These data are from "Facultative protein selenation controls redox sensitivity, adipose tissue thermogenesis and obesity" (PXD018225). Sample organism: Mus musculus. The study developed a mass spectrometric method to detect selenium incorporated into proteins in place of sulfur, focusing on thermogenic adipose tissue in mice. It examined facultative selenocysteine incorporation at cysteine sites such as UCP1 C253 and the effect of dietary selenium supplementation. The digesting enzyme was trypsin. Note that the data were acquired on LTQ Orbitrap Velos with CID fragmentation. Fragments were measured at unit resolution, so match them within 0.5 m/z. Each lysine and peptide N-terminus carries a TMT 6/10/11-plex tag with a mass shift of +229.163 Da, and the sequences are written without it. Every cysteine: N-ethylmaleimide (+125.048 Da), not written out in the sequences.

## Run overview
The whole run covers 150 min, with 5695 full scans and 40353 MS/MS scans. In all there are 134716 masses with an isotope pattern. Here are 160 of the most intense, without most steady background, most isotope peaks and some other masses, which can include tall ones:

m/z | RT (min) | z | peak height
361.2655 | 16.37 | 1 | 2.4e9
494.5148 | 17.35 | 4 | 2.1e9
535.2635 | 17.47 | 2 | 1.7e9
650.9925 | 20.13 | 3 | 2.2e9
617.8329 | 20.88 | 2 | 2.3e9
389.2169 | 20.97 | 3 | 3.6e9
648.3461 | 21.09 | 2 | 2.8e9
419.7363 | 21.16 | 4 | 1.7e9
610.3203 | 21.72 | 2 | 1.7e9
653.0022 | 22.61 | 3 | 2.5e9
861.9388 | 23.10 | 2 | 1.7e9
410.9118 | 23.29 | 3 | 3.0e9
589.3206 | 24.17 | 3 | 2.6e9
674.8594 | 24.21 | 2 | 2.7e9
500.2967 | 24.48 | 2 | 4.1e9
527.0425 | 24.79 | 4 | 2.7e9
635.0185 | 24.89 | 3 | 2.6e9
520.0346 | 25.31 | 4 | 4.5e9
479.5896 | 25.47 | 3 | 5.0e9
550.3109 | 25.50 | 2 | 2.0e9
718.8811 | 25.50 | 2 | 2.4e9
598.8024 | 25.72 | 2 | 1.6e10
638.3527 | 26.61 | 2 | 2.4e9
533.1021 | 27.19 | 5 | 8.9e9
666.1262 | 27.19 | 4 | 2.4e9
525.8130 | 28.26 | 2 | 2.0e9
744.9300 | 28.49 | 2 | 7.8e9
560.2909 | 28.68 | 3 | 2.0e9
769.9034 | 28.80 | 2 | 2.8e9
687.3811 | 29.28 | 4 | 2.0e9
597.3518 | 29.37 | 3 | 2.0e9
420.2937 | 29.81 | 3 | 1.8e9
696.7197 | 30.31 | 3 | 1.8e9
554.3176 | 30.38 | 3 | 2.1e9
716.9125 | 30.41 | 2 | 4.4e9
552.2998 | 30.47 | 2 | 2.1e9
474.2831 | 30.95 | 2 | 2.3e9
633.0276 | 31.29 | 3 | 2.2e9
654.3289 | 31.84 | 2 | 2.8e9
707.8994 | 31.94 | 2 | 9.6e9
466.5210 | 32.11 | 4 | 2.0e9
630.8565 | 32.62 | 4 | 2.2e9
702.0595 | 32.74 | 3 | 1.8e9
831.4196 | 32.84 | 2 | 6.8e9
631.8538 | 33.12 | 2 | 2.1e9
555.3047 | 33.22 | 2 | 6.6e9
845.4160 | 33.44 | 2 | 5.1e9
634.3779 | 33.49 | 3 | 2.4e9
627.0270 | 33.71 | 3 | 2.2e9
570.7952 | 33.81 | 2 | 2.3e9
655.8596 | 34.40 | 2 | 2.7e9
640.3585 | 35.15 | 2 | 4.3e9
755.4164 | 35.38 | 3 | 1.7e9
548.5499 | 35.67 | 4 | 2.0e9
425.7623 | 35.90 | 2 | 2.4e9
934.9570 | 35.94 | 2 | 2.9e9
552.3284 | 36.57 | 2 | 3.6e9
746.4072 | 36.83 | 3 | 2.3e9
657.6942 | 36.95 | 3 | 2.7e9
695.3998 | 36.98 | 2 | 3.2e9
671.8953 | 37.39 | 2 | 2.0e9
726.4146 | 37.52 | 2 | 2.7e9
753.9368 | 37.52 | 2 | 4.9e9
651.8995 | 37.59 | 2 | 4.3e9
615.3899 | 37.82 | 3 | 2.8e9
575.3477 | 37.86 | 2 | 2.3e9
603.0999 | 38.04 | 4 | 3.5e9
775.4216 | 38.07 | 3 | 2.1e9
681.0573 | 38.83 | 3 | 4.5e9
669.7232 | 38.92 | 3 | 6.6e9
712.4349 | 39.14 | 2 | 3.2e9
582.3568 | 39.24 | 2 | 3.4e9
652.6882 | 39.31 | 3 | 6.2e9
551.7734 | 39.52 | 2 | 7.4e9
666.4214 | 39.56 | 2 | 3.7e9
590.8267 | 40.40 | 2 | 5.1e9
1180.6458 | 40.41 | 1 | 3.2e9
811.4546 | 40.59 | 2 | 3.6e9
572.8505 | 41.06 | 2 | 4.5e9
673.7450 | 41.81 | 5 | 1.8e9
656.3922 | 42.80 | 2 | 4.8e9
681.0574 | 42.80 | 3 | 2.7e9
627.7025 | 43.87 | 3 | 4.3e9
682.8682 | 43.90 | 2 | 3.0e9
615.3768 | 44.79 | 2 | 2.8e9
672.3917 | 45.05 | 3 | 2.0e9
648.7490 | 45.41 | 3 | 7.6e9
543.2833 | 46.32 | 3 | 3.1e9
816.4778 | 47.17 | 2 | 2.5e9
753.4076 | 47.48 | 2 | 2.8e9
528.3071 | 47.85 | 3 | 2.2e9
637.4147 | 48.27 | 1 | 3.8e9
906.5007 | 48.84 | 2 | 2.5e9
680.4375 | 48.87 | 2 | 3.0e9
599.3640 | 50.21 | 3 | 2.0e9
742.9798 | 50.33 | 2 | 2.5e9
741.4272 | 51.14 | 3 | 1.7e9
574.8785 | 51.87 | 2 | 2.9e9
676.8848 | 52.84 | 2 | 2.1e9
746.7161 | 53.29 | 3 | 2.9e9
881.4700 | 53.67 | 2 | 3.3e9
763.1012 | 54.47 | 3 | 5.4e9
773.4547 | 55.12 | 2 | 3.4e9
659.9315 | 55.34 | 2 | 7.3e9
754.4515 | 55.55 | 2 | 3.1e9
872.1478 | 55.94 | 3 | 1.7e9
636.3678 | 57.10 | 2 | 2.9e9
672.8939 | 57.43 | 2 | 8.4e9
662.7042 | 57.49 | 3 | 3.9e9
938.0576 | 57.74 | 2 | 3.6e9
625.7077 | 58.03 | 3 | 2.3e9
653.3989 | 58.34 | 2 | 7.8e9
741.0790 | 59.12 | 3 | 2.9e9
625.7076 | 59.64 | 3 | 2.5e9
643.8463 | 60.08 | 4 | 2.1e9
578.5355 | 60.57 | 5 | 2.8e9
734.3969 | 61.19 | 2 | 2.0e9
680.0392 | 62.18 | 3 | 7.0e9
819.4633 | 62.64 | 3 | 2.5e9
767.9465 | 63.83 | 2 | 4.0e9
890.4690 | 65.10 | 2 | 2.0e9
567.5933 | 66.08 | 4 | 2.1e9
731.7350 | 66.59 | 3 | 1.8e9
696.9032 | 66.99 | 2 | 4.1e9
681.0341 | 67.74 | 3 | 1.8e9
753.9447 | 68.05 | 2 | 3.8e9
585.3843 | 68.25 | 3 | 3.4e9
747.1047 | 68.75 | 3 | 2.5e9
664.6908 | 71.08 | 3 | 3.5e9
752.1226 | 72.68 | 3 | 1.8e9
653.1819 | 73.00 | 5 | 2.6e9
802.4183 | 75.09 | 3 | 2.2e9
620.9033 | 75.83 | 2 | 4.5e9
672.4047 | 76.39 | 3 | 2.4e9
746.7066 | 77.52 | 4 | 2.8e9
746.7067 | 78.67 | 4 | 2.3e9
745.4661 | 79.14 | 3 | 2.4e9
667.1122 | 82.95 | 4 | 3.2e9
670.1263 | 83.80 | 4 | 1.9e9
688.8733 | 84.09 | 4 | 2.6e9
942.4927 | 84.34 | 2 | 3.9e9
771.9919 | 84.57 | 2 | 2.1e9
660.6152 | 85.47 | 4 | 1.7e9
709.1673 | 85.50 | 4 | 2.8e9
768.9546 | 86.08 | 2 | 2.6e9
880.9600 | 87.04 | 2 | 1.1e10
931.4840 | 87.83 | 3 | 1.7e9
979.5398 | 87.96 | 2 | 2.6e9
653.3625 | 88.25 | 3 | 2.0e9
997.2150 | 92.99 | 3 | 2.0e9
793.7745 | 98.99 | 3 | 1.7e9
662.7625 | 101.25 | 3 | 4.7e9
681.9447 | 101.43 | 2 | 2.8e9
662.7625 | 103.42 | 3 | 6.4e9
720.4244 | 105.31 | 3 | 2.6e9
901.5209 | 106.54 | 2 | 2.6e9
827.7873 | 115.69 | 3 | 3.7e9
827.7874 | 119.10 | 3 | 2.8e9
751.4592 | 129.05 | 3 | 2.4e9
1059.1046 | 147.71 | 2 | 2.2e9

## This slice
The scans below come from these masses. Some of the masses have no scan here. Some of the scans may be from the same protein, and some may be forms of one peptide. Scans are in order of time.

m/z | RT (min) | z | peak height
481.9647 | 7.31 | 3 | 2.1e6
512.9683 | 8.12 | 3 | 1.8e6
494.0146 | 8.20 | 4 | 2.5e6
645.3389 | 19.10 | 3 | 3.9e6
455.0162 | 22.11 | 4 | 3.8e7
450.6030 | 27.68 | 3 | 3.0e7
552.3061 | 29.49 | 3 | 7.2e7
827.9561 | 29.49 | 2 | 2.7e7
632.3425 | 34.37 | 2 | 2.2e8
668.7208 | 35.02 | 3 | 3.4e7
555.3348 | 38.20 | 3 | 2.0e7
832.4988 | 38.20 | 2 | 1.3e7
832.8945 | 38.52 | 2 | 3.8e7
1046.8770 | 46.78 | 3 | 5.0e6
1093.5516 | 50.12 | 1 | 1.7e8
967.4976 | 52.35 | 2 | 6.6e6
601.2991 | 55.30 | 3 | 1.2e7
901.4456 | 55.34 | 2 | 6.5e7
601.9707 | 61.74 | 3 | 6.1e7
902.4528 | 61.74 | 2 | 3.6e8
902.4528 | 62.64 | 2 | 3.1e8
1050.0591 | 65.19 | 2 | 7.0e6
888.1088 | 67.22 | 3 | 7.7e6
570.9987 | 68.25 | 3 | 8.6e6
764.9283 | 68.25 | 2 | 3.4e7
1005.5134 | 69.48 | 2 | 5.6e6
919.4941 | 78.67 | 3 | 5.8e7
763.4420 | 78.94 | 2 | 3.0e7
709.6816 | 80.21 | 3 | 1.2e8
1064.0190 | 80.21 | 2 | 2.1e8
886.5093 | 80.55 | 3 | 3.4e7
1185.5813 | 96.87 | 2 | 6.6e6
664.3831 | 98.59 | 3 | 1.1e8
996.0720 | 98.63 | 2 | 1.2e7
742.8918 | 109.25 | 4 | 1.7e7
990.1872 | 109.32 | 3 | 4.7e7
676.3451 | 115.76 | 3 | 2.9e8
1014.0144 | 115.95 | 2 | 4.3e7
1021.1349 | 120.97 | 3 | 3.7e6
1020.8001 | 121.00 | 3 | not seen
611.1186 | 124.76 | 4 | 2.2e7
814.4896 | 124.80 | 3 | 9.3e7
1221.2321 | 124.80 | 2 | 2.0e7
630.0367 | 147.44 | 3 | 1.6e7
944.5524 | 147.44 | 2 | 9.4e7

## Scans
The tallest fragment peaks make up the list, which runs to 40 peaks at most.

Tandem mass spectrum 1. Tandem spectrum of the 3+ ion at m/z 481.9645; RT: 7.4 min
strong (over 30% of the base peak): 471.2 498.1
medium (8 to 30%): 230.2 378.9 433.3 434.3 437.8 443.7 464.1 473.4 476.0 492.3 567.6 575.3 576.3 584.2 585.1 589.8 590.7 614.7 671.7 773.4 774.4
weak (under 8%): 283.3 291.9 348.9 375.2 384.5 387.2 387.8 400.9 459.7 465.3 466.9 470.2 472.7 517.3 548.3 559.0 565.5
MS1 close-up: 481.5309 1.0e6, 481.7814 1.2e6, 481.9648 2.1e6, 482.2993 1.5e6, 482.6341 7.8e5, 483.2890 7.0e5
Possible peptides: unidentified

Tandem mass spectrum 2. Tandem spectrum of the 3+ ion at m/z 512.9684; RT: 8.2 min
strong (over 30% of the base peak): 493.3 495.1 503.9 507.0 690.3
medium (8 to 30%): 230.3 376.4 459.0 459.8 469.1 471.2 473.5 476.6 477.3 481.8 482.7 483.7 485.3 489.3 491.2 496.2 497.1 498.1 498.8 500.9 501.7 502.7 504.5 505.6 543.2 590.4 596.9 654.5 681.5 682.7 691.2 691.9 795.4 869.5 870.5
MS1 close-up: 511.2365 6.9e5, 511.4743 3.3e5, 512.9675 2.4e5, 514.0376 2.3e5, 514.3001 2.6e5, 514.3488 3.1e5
Possible peptides: {"DKSENEK": "fairly confident, 90%"}
Source protein: Leucine zipper protein 1 (Luzp1, Q8R4U7)
Peak annotations:
y1	376.4
prec-H2O^3	507.0
y6^2	596.9

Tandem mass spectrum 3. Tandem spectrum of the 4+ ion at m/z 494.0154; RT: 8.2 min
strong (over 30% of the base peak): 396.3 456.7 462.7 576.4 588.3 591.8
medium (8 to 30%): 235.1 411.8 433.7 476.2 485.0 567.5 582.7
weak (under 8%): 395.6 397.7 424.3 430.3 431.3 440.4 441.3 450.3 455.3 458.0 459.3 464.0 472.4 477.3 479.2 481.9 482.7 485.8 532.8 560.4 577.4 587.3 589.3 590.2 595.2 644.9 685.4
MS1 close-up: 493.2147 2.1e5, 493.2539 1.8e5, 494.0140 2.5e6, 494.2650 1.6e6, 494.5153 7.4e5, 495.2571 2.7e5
Possible peptides: {"GTAEPHSASDAGMKR": "confident, 99%"}
Source protein: Lysophosphatidylserine lipase ABHD12 (Abhd12, Q99LR1)
Peak annotations:
y5^2	396.3
b6^2	411.8
b7^2	455.3
b3	459.3
y11^3	462.7
y8^2	532.8
y9-H2O^2	567.5
y9^2	576.4
b10-H2O^2	582.7
b4	588.3
b4 iso1	589.3
b10^2	591.8
y10^2	644.9
b5	685.4

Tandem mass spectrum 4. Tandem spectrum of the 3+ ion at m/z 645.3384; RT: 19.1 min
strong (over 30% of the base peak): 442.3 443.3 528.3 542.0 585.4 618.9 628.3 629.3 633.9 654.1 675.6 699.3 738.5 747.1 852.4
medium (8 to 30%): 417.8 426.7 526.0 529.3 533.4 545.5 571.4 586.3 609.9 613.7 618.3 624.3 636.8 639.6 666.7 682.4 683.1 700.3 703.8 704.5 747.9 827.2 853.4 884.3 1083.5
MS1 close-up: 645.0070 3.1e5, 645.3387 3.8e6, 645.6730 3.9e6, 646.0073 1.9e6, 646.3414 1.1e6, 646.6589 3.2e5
Possible peptides: {"GLQGPP(ox)GPTGQAGEP(ox)GPR": "tentative, 50%", "GLQGP(ox)PGPTGQAGEP(ox)GPR": "doubtful, 20%", "something else": "doubtful, 30%"}
Positional isomers that this scan does not fully resolve.
Source protein: Collagen type V alpha 3 chain (Col5a3, Q9JLI2), if the peptide is right
Peak annotations, assuming the first:
y4	442.3
y4 iso1	443.3
b9^2	526.0
b3	528.3
b3 iso1	529.3
y11^2	542.0
b10-H2O^2	545.5
y5	571.4
b4	585.4
b4 iso1	586.3
y6	628.3
y6 iso1	629.3
prec-H2O^3	639.6
b12^2	654.1
y14^2	675.6
b5	682.4
y7	699.3
y15^2	703.8
b14^2	747.1
b7	852.4
y9	884.3

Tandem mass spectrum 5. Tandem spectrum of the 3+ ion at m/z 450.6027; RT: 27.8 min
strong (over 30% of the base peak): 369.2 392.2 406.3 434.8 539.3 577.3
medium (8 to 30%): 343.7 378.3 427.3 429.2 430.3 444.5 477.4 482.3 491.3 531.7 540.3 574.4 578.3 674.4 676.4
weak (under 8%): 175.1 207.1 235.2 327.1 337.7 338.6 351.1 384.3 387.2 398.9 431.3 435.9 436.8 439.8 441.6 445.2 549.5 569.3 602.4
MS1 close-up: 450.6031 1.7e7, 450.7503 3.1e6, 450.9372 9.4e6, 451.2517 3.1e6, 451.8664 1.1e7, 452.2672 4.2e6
Possible peptides: {"TVFPHGLPPR": "confident, 99%"}
Source protein: Small ribosomal subunit protein mS29 (Dap3, Q9ER88)
Peak annotations:
y1	175.1
y6^2	338.6
y3	369.2
y7^2	387.2
b5^2	406.3
b2	430.3
b2 iso1	431.3
b6^2	434.8
y4	482.3
b7^2	491.3
y5	539.3
y5 iso1	540.3
b3	577.3
b3 iso1	578.3
b4	674.4
y6	676.4

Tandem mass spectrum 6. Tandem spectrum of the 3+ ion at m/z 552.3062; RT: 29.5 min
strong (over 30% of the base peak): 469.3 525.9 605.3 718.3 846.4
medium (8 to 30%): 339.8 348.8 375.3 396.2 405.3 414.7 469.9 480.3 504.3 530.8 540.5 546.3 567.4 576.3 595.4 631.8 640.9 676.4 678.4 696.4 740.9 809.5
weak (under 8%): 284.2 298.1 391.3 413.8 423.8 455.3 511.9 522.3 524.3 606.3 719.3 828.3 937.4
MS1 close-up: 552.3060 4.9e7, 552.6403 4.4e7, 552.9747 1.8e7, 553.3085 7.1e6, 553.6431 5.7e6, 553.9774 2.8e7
Possible peptides: {"HDITLQLTEAER": "confident, 99%"}
Source protein: Leucine zipper protein 1 (Luzp1, Q8R4U7)
Peak annotations:
b3^2	298.1
b4^2	348.8
y3	375.3
b5^2	405.3
y7-H2O^2	414.7
y7^2	423.8
b6^2	469.3
y8^2	480.3
y4	504.3
b7^2	525.9
y9^2	530.8
prec-H2O^3	546.3
a3 or b8-H2O^2	567.4
b8^2	576.3
b3	595.4
y5	605.3
y5 iso1	606.3
b9-H2O^2	631.8
b9^2	640.9
b10^2	676.4
b4-H2O	678.4
b4	696.4
y6	718.3
y6 iso1	719.3
b11^2	740.9
b5	809.5
y7-H2O	828.3
y7	846.4
b6	937.4

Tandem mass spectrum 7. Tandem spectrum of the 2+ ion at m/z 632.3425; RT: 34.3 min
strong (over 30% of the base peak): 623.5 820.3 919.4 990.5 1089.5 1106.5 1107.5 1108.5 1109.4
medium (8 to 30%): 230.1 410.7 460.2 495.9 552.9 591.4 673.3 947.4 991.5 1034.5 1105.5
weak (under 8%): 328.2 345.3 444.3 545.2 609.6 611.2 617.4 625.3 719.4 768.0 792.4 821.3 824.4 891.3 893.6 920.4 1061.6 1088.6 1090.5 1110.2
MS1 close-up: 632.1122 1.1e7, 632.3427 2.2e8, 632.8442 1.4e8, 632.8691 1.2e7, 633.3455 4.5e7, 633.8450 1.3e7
Possible peptides: {"SCQFVAVR": "confident, 99%"}
Source protein: Bifunctional glutamate/proline--tRNA ligase (Eprs1, Q8CGC7)
Peak annotations:
y3-NH3	328.2
y3	345.3
y4	444.3
b2	545.2
y5	591.4
prec-H2O^2	623.5
b3	673.3
y6	719.4
a4	792.4
b4	820.3
b4 iso1	821.3
b5	919.4
b5 iso1	920.4
y7	947.4
b6	990.5
b6 iso1	991.5
a7	1061.6
b7	1089.5
b7 iso1	1090.5

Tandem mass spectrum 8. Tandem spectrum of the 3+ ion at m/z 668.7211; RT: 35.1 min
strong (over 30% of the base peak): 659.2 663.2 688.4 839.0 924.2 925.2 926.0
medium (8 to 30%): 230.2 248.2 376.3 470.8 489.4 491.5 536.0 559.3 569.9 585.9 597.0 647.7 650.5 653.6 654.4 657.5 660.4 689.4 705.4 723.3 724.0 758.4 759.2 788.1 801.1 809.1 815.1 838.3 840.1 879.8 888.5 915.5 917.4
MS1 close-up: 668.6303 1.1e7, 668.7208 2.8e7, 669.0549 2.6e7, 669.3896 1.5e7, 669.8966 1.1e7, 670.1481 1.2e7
Possible peptides: {"VTEENRELVSELK": "confident, 99%"}
Source protein: Thrombospondin-1 (Thbs1, P35441)
Peak annotations:
y1	376.3
b6-H2O^2	470.8
y2	489.4
b3	559.3
y9^2	659.2
b4	688.4
b4 iso1	689.4
y4	705.4
y10^2	723.3
b11^2	758.4
y11^2	788.1
b12^2	815.1
y12^2	838.3

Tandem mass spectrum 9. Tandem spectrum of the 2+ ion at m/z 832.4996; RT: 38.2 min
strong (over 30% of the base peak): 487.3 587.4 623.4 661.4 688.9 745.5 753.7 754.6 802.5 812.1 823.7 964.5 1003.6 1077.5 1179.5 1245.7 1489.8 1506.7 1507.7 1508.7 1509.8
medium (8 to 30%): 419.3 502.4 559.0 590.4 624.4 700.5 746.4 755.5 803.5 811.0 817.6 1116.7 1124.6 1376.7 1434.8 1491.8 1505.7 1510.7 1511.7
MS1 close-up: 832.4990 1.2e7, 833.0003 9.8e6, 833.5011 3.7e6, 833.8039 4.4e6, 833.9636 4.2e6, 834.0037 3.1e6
Possible peptides: {"KISSELEMLR": "confident, 99%"}
Source protein: Leucine zipper protein 1 (Luzp1, Q8R4U7)
Peak annotations:
y3	419.3
b5^2	502.4
b6^2	559.0
b1	587.4
b7^2	623.4
y5	661.4
b8^2	688.9
b2	700.5
b9^2	745.5
prec-H2O^2	823.7
y8	964.5
b5	1003.6
y9	1077.5
b6	1116.7
b7	1245.7
b8	1376.7
b9	1489.8

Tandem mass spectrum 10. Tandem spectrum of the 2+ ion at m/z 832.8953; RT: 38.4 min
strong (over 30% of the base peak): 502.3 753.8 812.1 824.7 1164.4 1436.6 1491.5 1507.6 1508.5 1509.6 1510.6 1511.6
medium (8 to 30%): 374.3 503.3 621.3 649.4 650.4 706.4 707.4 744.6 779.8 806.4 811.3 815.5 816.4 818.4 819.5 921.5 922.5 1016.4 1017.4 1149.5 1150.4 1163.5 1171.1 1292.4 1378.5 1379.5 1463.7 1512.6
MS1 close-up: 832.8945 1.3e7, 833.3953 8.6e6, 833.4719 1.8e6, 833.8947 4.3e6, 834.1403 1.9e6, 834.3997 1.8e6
Possible peptides: {"GSQFGQSCCLR": "confident, 99%"}
Source protein: Bifunctional glutamate/proline--tRNA ligase (Eprs1, Q8CGC7)
Peak annotations:
b2	374.3
b3	502.3
b3 iso1	503.3
a4	621.3
b4	649.4
b5	706.4
b5 iso1	707.4
a6	806.4
b7	921.5
y7	1016.4
b8	1149.5
y8	1163.5
y10	1378.5
y10 iso1	1379.5

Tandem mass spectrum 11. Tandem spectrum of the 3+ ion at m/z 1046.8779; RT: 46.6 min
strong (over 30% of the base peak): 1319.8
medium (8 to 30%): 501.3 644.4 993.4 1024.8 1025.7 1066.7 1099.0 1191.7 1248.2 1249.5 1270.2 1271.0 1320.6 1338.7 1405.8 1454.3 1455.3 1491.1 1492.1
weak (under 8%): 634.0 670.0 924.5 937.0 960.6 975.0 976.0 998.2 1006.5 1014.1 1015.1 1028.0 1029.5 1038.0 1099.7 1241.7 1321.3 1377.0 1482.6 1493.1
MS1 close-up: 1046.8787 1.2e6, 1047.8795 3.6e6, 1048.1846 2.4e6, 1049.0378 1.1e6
Possible peptides: {"VGDVGPLGERGPP(ox)GPP(ox)GPP(ox)GEQGLP(ox)GIEGR": "doubtful, 25%", "something else": "leaning, 75%"}
Source protein: Collagen type V alpha 3 chain (Col5a3, Q9JLI2), if the peptide is right
Peak annotations:
b3	501.3
b11^2	634.0
y6	644.4
y13^2	670.0
y19^2	937.0
b21^2 or y22-H2O^2	1099.0
b23^2 or b10-H2O	1191.7
b24^2	1248.2
y26^2	1270.2
y27^2	1319.8
y13	1338.7
y29^2	1405.8
b28^2	1454.3

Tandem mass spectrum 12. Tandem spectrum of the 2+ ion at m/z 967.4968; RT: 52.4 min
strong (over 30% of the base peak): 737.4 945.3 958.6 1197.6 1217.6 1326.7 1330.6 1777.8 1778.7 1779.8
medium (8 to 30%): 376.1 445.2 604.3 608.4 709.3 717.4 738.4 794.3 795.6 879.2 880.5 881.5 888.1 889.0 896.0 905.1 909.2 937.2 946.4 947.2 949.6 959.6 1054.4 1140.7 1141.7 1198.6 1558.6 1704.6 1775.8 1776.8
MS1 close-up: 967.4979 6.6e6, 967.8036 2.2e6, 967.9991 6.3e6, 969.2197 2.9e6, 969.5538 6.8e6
Possible peptides: {"TNYEGPYYICK": "confident, 99%"}
Source protein: C3H1-type domain-containing protein (Zc3h7a, Q3UBH9)
Peak annotations:
y1	376.1
b2	445.2
y2	604.3
b3	608.4
a4	709.3
y3	717.4
b4	737.4
b4 iso1	738.4
b5	794.3
y4	880.5
y4 iso1	881.5
prec-H2O^2	958.6
b7	1054.4
y6	1140.7
y6 iso1	1141.7
y7	1197.6
y7 iso1	1198.6
b8	1217.6
y8	1326.7
b9	1330.6
b10	1558.6

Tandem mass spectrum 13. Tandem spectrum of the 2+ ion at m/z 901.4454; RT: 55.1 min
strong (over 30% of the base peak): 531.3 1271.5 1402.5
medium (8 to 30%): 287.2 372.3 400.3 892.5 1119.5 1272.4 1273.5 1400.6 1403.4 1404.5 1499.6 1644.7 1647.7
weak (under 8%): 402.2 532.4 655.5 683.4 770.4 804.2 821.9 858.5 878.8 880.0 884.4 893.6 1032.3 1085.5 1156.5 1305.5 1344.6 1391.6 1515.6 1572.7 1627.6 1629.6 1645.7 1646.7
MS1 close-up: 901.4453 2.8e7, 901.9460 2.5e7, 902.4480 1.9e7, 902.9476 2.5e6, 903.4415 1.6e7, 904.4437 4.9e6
Possible peptides: {"GLPWSCSADEVQR": "confident, 99%"}
Source protein: Heterogeneous nuclear ribonucleoprotein H (Hnrnph1, O35737)
Peak annotations:
b1	287.2
a2	372.3
b2	400.3
y3	402.2
y4	531.3
y4 iso1	532.4
a4	655.5
b4	683.4
b5	770.4
y7	804.2
prec-H2O^2	892.5
y8	1032.3
b7	1085.5
y9	1119.5
b8	1156.5
b9	1271.5
b9 iso1	1272.4
y10	1305.5
b10	1400.6
y11	1402.5
y11 iso1	1403.4
b11	1499.6
y12	1515.6
b12	1627.6

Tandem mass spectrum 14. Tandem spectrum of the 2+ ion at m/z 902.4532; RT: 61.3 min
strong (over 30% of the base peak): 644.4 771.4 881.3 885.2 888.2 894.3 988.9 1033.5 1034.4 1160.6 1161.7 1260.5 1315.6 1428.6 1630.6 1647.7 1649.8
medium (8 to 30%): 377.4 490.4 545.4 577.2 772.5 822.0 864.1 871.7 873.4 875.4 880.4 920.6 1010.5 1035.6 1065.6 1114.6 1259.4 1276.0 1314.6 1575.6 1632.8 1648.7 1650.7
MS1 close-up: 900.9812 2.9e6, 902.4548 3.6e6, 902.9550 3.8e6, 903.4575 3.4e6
Possible peptides: {"FLSNCNPEQLER": "confident, 99%"}
Source protein: Small ribosomal subunit protein mS29 (Dap3, Q9ER88)
Peak annotations:
b1	377.4
b2	490.4
y4	545.4
b3	577.2
y6	771.4
y6 iso1	772.5
y7	885.2
prec-NH3^2	894.3
b6	1033.5
b8	1259.4
y10	1314.6

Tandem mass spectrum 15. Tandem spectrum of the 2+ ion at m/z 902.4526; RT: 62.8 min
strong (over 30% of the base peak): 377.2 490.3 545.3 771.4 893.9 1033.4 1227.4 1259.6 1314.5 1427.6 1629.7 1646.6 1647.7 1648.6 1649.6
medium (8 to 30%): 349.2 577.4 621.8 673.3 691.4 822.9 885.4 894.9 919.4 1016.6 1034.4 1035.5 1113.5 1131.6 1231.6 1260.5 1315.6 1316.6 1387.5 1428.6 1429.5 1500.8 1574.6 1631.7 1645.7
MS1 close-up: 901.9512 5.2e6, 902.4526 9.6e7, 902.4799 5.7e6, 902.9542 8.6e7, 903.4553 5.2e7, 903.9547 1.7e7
The same precursor as scan 14, but 2 min later. Recurring here: scan 14's b2, b3, b6, b8, y4, y6, y7 and y10.
Possible peptides: {"FLSNCNPEQLER": "confident, 99%"}
Source protein: Small ribosomal subunit protein mS29 (Dap3, Q9ER88)
Peak annotations:
a1	349.2
b1	377.2
b2	490.3
y4	545.3
b3	577.4
b4-H2O	673.3
b4	691.4
y6	771.4
y7	885.4
prec-H2O^2	893.9
b5	919.4
b6	1033.4
b6 iso1	1034.4
y8	1113.5
y9	1227.4
b8	1259.6
b8 iso1	1260.5
y10	1314.5
y10 iso1	1315.6
b9	1387.5
y11	1427.6
y11 iso1	1428.6
b10	1500.8
b11	1629.7

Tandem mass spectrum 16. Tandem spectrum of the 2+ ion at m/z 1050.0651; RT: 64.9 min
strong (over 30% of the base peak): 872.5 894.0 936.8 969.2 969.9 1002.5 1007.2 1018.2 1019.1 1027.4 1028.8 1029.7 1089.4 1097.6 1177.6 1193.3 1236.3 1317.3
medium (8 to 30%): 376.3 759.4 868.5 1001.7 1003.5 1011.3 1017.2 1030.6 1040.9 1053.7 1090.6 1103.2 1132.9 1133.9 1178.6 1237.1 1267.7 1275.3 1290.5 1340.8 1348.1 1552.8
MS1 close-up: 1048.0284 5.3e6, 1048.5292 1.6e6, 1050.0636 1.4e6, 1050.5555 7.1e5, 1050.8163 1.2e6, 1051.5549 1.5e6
Possible peptides: {"MADCGGLPQISQPAK": "fairly confident, 90%"}
Source protein: Protein NDRG1 (Ndrg1, Q62433)
Peak annotations:
y1	376.3
y5	759.4
y6	872.5
b7	1002.5
b7 iso1	1003.5
prec-H2O^2	1040.9
y8	1097.6
y10	1267.7
b10	1340.8
y12	1552.8

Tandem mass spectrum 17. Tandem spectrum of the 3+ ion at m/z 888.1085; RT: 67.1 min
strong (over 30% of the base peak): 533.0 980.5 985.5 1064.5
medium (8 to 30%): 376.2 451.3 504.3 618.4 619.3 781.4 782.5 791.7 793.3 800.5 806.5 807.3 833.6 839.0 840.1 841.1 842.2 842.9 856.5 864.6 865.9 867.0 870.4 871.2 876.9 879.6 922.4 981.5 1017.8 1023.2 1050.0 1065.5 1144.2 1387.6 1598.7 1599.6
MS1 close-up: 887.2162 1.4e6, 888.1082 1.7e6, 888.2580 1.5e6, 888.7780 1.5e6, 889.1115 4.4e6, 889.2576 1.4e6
Possible peptides: {"YVWQSSPYNDEPWYNQK": "confident, 99%"}
Source protein: Phospholipid-transporting ATPase 11C (Atp11c, Q9QZW0)
Peak annotations:
y1	376.2
y2	504.3
y6^2	533.0
y3	618.4
y4	781.4
y10^2	793.3
b4	806.5
y11^2	842.2
b6	980.5
b6 iso1	981.5
b14^2	1023.2
y6	1064.5
y6 iso1	1065.5
b16^2	1144.2
b11	1598.7

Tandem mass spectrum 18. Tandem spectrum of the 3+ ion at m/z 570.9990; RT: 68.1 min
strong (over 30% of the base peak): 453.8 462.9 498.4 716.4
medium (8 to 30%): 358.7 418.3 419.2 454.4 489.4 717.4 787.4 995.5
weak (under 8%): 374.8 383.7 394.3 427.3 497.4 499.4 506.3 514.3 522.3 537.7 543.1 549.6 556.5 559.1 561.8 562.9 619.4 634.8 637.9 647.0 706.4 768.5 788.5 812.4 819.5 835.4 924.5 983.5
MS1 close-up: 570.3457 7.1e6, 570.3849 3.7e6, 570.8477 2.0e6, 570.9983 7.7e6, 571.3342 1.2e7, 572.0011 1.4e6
Possible peptides: {"GPLPTASAAPSLPFR": "fairly confident, 90%"}
Source protein: C3H1-type domain-containing protein (Zc3h7a, Q3UBH9)
Peak annotations:
y6^2	358.7
y7^2	394.3
b7-H2O^2	418.3
y3	419.2
b7^2	427.3
b8-H2O^2	453.8
b8^2	462.9
b9-H2O^2	489.4
b3	497.4
b9^2	498.4
y4-H2O	514.3
y5	619.4
b12^2	647.0
y6	716.4
y6 iso1	717.4
y7	787.4
y7 iso1	788.5
b7-H2O	835.4
b8	924.5
b9	995.5

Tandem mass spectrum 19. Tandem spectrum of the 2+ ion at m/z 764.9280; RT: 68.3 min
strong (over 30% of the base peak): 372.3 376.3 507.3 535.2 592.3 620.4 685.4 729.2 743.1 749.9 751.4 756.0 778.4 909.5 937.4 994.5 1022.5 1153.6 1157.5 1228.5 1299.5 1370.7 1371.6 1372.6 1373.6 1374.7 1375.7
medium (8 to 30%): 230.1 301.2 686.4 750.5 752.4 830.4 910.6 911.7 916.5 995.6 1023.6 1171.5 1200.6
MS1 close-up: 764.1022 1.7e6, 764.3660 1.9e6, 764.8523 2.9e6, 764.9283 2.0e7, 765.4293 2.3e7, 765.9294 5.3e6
Possible peptides: {"AAYGWMIMK": "confident, 99%"}
Source protein: Probable phospholipid-transporting ATPase IIB (Atp9b, P98195)
Peak annotations:
b1	301.2
b2	372.3
y1	376.3
y2 or a3	507.3
b3	535.2
b4	592.3
y3	620.4
a5	750.5
y4	751.4
y4 iso1	752.4
prec-H2O^2	756.0
b5	778.4
b6	909.5
b6 iso1	910.6
y5	937.4
y6	994.5
y6 iso1	995.6
b7	1022.5
b7 iso1	1023.6
b8	1153.6
y7	1157.5
y8	1228.5

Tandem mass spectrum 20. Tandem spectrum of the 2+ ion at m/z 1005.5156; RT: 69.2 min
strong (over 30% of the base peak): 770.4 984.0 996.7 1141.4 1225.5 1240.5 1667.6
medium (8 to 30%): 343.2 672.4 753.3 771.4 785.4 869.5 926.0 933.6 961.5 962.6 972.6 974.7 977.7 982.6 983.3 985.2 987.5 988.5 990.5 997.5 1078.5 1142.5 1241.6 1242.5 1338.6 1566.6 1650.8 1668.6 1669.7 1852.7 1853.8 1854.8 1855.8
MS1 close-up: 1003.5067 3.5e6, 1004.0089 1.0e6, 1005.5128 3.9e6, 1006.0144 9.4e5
Possible peptides: {"ITCLCQVPQNAANR": "confident, 99%"}
Source protein: Alanine--tRNA ligase, cytoplasmic (Aars1, Q8BGQ7)
Peak annotations:
b1	343.2
b3	672.4
y7-NH3	753.3
y7	770.4
y7 iso1	771.4
b4	785.4
y8	869.5
prec-H2O^2	996.7
b6	1141.4
b6 iso1	1142.5
y10	1225.5
b7	1240.5
b7 iso1	1241.6
y11	1338.6
y12	1566.6
b11	1650.8
y13	1667.6
y13 iso1	1668.6

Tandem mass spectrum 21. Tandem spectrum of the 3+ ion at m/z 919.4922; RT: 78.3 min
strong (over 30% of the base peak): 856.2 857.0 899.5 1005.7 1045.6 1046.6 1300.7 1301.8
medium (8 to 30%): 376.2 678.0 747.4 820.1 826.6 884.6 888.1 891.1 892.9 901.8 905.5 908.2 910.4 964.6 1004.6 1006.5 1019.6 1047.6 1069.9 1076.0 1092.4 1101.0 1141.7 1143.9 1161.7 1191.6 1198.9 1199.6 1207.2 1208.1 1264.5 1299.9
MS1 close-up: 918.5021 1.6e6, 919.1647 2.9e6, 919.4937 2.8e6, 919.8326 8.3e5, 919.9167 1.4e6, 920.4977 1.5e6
Possible peptides: unknown

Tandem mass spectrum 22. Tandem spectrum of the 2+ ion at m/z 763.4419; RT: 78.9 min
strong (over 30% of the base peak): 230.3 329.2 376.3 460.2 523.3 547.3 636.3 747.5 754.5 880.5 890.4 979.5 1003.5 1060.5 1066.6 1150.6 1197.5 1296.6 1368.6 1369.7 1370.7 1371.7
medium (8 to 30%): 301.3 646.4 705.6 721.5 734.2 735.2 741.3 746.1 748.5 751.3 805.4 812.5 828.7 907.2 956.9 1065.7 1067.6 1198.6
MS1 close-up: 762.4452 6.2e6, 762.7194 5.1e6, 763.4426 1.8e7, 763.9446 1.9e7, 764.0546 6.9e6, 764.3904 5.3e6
Possible peptides: {"VMSVDEIFK": "confident, 99%"}
Source protein: E3 ubiquitin-protein ligase UHRF2 (Uhrf2, Q7TMI3)
Peak annotations:
a1	301.3
b1	329.2
y1	376.3
b2	460.2
y2	523.3
b3	547.3
y3	636.3
b4	646.4
prec-H2O^2	754.5
y5	880.5
b6	890.4
y6	979.5
b7	1003.5
y7	1066.6
y7 iso1	1067.6
b8	1150.6
y8	1197.5
y8 iso1	1198.6

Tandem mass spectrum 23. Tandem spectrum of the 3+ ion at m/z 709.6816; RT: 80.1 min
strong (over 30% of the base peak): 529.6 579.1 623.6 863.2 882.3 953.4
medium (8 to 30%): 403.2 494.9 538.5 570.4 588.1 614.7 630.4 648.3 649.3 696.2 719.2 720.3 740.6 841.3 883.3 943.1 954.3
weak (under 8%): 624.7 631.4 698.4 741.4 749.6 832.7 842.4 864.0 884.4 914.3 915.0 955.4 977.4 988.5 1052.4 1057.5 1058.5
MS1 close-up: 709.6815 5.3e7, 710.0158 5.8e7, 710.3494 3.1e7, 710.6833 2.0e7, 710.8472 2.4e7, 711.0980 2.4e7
Possible peptides: {"AISEPNFSVAYANMCR": "confident, 99%"}
Source protein: Eukaryotic translation initiation factor 4 gamma 1 (Eif4g1, Q6NZJ6)
Peak annotations:
y2	403.2
b7^2	494.9
b8-H2O^2	529.6
b8^2	538.5
y9^2	570.4
b9-H2O^2	579.1
b9^2	588.1
b10^2	623.6
b4	630.4
b4 iso1	631.4
y4	648.3
y4 iso1	649.3
y5	719.2
y5 iso1	720.3
b12^2 or y12-H2O^2	740.6
y12^2	749.6
b6	841.3
b14^2	863.2
y6	882.3
y6 iso1	883.3
y15^2	914.3
y7	953.4
y7 iso1	954.3
b7	988.5
y8	1052.4
b8-H2O	1057.5
b8-NH3	1058.5

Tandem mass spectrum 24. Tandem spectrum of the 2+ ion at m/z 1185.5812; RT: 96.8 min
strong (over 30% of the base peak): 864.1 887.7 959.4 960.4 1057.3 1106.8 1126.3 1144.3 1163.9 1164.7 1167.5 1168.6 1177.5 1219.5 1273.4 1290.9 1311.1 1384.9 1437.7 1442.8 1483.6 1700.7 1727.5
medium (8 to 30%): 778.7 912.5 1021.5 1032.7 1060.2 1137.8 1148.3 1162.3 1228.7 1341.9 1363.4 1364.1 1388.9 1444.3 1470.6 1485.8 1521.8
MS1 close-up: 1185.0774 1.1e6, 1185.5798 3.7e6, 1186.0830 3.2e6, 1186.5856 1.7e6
Possible peptides: unknown

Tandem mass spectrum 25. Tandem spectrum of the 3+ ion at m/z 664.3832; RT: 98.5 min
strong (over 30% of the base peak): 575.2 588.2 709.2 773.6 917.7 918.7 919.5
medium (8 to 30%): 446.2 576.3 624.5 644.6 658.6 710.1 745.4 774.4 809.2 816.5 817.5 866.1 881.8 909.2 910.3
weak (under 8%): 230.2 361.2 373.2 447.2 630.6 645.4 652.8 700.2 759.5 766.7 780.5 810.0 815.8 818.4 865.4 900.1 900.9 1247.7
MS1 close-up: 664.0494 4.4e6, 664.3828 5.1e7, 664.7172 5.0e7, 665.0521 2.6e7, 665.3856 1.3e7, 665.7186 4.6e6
Possible peptides: {"MVDLEKLEEALSR": "confident, 99%"}
Source protein: Leucine zipper protein 1 (Luzp1, Q8R4U7)
Peak annotations:
b1	361.2
y4	446.2
y4 iso1	447.2
y5 or b3	575.2
y8^2 or b6^2	588.2
b7^2	644.6
y9^2	652.8
prec-H2O^3	658.6
y10^2 or b8^2	709.2
y11^2	766.7
b9^2	773.6
b10^2	809.2
y12^2	815.8
b11^2	865.4
b12-H2O^2	900.1
b12^2	909.2

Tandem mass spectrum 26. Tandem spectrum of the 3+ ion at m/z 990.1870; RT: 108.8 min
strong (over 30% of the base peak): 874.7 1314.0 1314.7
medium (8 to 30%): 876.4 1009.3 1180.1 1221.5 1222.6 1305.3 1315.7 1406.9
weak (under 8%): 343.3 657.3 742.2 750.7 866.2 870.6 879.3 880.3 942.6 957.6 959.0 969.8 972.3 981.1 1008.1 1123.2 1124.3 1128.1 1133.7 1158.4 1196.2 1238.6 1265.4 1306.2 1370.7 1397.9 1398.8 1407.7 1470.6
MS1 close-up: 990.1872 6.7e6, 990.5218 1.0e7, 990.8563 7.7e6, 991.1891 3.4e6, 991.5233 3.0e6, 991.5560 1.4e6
Possible peptides: {"LPGINCGPDFTPSFANLGRPALSNR": "fairly confident, 90%"}
Source protein: Eukaryotic translation initiation factor 4 gamma 1 (Eif4g1, Q6NZJ6)
Peak annotations:
b1	343.3
y6	657.3
y14^2	750.7
y16^2	874.7
y24^3	876.4
y19^2	1009.3
y20^2	1123.2
y21^2	1180.1
b20-H2O^2	1196.2
b9	1221.5
b9 iso1	1222.6
y24^2	1314.0
b24^2	1397.9

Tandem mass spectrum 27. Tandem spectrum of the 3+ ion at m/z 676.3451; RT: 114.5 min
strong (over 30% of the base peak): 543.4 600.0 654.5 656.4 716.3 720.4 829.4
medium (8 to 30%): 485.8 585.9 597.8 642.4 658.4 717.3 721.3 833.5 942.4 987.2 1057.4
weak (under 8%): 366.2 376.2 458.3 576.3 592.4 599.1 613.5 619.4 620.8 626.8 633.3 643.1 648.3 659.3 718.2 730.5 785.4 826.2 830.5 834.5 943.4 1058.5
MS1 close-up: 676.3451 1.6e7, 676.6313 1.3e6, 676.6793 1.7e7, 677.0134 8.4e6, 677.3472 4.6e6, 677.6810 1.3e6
Possible peptides: {"IDFDLHDLIPSCER": "confident, 99%"}
Source protein: Peroxisomal coenzyme A diphosphatase NUDT7 (Nudt7, Q99P30)
Peak annotations:
b2	458.3
b6^2	485.8
b7^2	543.4
y9^2	597.8
b8^2	600.0
y10^2	654.5
b9^2	656.4
y5	716.3
y5 iso1	717.3
b4	720.4
b4 iso1	721.3
y12^2	785.4
y6	829.4
y6 iso1	830.5
b5	833.5
b5 iso1	834.5
y7	942.4
y7 iso1	943.4
y8	1057.4
y8 iso1	1058.5

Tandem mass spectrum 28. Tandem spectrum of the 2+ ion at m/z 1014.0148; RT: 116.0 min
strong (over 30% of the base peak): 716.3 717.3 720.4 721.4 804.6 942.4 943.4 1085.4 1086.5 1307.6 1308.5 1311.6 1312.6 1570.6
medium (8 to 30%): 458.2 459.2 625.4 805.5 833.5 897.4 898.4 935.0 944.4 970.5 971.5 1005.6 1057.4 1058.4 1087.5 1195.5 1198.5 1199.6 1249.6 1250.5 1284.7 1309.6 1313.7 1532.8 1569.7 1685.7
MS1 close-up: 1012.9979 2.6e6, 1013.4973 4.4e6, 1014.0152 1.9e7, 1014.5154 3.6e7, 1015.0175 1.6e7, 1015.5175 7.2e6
The same neutral mass as scan 27, at another charge, but 2 min later. The peaks in common include scan 27's b2, b4, b5, y5, y7 and y8.
Possible peptides: {"IDFDLHDLIPSCER": "confident, 99%"}
Source protein: Peroxisomal coenzyme A diphosphatase NUDT7 (Nudt7, Q99P30)
Peak annotations:
b2	458.2
y5	716.3
y5 iso1	717.3
b4	720.4
b4 iso1	721.4
b5	833.5
y7	942.4
b6	970.5
y8	1057.4
y8 iso1	1058.4
b7	1085.4
b8	1198.5
y10	1307.6
b9	1311.6
y12	1569.7

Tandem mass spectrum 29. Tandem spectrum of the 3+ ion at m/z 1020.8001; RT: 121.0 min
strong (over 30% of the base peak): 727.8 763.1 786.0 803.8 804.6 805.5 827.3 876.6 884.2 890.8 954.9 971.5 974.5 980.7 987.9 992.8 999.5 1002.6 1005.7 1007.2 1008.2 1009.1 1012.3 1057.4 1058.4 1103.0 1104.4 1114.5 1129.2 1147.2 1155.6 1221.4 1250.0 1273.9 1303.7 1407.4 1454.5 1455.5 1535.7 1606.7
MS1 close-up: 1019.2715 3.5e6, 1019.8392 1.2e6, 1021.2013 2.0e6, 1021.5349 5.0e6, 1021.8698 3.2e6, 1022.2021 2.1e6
Possible peptides: {"SPLYDNCFLQAPDGQPLCTCDR": "fairly confident, 90%"}
Source protein: Exonuclease 3'-5' domain-containing protein 2 (Exd2, Q8VEG4)
Peak annotations:
y11^2	727.8
y12^2	763.1
b11^2	803.8
y13^2	827.3
y14^2	884.2
b15^2	1002.6
y7	1057.4
y7 iso1	1058.4
b18^2	1221.4
y11	1454.5
y11 iso1	1455.5
b10	1535.7
b11	1606.7

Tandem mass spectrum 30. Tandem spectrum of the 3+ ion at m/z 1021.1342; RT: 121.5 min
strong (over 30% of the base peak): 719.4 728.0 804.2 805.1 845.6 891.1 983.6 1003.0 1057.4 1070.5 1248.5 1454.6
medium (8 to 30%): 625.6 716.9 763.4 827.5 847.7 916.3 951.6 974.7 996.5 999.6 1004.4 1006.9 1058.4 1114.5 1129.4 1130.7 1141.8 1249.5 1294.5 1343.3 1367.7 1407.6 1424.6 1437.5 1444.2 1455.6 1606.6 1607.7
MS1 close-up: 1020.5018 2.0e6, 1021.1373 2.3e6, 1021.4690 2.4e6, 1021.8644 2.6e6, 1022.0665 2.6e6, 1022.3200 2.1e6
Possible peptides: {"SPLYDNCFLQ(deam)APDGQPLCTCDR": "doubtful, 35%", "SPLYDNCFLQAPDGQPLCTCDR via the M+1 peak": "doubtful, 30%", "SPLYDNCFLQAPDGQ(deam)PLCTCDR": "doubtful, 5%", "something else": "doubtful, 30%"}
Source protein: Exonuclease 3'-5' domain-containing protein 2 (Exd2, Q8VEG4), if the peptide is right
Peak annotations, assuming the first:
y11^2	728.0
y12^2	763.4
b11^2	804.2
b15^2	1003.0
y7	1057.4
y7 iso1	1058.4
b7-H2O or y17^2	1129.4
b8	1294.5
b9	1407.6
y11-NH3	1437.5
b21^2	1444.2
y11	1454.6
y11 iso1	1455.6
b11	1607.7

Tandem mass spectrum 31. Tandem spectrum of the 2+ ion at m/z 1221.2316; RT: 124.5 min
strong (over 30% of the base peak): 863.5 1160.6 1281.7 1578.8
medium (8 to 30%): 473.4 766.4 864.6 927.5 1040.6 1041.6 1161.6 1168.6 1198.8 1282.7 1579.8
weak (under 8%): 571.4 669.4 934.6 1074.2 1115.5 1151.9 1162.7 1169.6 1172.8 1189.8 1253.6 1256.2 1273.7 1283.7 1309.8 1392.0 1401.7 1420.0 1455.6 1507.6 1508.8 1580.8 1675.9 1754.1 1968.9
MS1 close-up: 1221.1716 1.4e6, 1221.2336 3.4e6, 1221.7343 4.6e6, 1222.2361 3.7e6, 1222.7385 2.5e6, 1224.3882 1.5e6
Possible peptides: {"LLDLENIQIPEAPPPVPK": "confident, 99%"}
Source protein: Engulfment and cell motility protein 2 (Elmo2, Q8BHL5)
Peak annotations:
y2	473.4
b3	571.4
y4	669.4
y5	766.4
y6	863.5
y6 iso1	864.6
b6	927.5
y7	934.6
b7	1040.6
b7 iso1	1041.6
y9	1160.6
y9 iso1	1161.6
b8	1168.6
b8 iso1	1169.6
a9	1253.6
y10	1273.7
b9	1281.7
b9 iso1	1282.7
y11	1401.7
b11	1507.6
b11 iso1	1508.8
b12	1578.8
b12 iso1	1579.8
b13	1675.9

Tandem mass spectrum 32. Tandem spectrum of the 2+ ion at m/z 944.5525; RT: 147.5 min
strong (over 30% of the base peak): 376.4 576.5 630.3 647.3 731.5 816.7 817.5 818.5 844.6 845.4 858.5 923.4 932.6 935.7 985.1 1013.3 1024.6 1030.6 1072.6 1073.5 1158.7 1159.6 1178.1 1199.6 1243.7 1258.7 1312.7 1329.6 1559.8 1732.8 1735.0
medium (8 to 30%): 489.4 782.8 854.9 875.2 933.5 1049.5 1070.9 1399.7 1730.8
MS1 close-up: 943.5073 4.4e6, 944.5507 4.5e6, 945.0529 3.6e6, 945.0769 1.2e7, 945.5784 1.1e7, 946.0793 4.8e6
Possible peptides: {"VTEAVECLLSLK": "confident, 99%"}
Source protein: Bifunctional glutamate/proline--tRNA ligase (Eprs1, Q8CGC7)
Peak annotations:
y1	376.4
y2	489.4
y3	576.5
b4	630.3
b6	858.5
prec-H2O^2	935.7
y6	1030.6
y7	1159.6
b8	1199.6
y8	1258.7
b9	1312.7
y9	1329.6
b10	1399.7
y11	1559.8

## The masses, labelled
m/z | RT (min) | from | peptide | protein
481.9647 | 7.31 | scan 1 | unassigned | -
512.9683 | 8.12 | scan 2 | DKSENEK | Luzp1
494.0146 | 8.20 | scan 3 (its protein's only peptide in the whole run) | GTAEPHSASDAGMKR | Abhd12 (rests on one peptide)
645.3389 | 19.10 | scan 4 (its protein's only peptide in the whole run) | GLQGPP(ox)GPTGQAGEP(ox)GPR (uncertain) | Col5a3, if the peptide is right (rests on one peptide)
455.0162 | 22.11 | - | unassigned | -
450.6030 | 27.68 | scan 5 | TVFPHGLPPR | Dap3
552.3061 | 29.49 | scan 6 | HDITLQLTEAER | Luzp1
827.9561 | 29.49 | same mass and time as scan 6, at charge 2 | HDITLQLTEAER | Luzp1
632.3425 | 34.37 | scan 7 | SCQFVAVR | Eprs1
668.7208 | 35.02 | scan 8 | VTEENRELVSELK | Thbs1
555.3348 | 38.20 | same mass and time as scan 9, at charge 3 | KISSELEMLR | Luzp1
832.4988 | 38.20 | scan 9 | KISSELEMLR | Luzp1
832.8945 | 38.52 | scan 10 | GSQFGQSCCLR | Eprs1
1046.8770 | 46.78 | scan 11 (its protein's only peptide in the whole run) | VGDVGPLGERGPP(ox)GPP(ox)GPP(ox)GEQGLP(ox)GIEGR (only a guess) | Col5a3, if the peptide is right (rests on one peptide)
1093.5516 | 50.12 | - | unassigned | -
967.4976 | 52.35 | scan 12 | TNYEGPYYICK | Zc3h7a
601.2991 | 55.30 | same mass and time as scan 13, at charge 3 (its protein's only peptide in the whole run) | GLPWSCSADEVQR | Hnrnph1 (rests on one peptide)
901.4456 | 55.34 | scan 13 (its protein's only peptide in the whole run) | GLPWSCSADEVQR | Hnrnph1 (rests on one peptide)
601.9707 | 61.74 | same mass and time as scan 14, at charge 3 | FLSNCNPEQLER | Dap3
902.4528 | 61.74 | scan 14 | FLSNCNPEQLER | Dap3
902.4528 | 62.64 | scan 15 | FLSNCNPEQLER | Dap3
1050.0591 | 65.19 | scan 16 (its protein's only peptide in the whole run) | MADCGGLPQISQPAK | Ndrg1 (rests on one peptide)
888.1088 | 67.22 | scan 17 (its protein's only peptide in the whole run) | YVWQSSPYNDEPWYNQK | Atp11c (rests on one peptide)
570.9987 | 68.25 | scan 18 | GPLPTASAAPSLPFR | Zc3h7a
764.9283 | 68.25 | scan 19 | AAYGWMIMK | Atp9b
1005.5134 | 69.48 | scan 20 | ITCLCQVPQNAANR | Aars1
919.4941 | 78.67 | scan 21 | unassigned | -
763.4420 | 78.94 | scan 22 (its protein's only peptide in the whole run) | VMSVDEIFK | Uhrf2 (rests on one peptide)
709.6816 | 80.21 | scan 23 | AISEPNFSVAYANMCR | Eif4g1
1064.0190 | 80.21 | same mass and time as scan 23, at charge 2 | AISEPNFSVAYANMCR | Eif4g1
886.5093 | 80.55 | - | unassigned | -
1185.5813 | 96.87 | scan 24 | unassigned | -
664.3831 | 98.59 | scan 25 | MVDLEKLEEALSR | Luzp1
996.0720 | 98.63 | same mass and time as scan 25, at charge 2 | MVDLEKLEEALSR | Luzp1
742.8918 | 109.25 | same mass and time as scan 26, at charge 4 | LPGINCGPDFTPSFANLGRPALSNR | Eif4g1
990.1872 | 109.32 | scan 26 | LPGINCGPDFTPSFANLGRPALSNR | Eif4g1
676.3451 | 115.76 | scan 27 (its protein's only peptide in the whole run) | IDFDLHDLIPSCER | Nudt7 (rests on one peptide)
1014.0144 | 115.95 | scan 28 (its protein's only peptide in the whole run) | IDFDLHDLIPSCER | Nudt7 (rests on one peptide)
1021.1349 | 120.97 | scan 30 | SPLYDNCFLQ(deam)APDGQPLCTCDR (only a guess) | Exd2, if the peptide is right
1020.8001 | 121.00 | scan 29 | SPLYDNCFLQAPDGQPLCTCDR | Exd2
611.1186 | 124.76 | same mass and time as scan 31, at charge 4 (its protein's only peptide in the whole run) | LLDLENIQIPEAPPPVPK | Elmo2 (rests on one peptide)
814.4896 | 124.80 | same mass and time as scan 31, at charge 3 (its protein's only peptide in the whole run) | LLDLENIQIPEAPPPVPK | Elmo2 (rests on one peptide)
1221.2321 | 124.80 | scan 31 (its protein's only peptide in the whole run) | LLDLENIQIPEAPPPVPK | Elmo2 (rests on one peptide)
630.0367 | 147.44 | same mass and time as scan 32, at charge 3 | VTEAVECLLSLK | Eprs1
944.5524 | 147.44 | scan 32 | VTEAVECLLSLK | Eprs1

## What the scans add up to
- Scans 2, 6, 9 and 25: 4 peptides of Leucine zipper protein 1 (Luzp1, Q8R4U7). These scans cover residues 117-129, 150-159, 274-280 and 850-861 of its 1068 residues.
- Scans 5, 14 and 15: 2 peptides of Small ribosomal subunit protein mS29 (Dap3, Q9ER88). These scans cover residues 70-79 and 375-386 of its 391 residues.
- Scans 7, 10 and 32: 3 peptides of Bifunctional glutamate/proline--tRNA ligase (Eprs1, Q8CGC7). These scans cover residues 329-339, 850-861 and 1376-1383 of its 1512 residues.
- Scans 12 and 18: 2 peptides of C3H1-type domain-containing protein (Zc3h7a, Q3UBH9). These scans cover residues 307-321 and 496-506 of its 970 residues.
- Scans 23 and 26: 2 peptides of Eukaryotic translation initiation factor 4 gamma 1 (Eif4g1, Q6NZJ6). These scans cover residues 661-685 and 809-824 of its 1600 residues.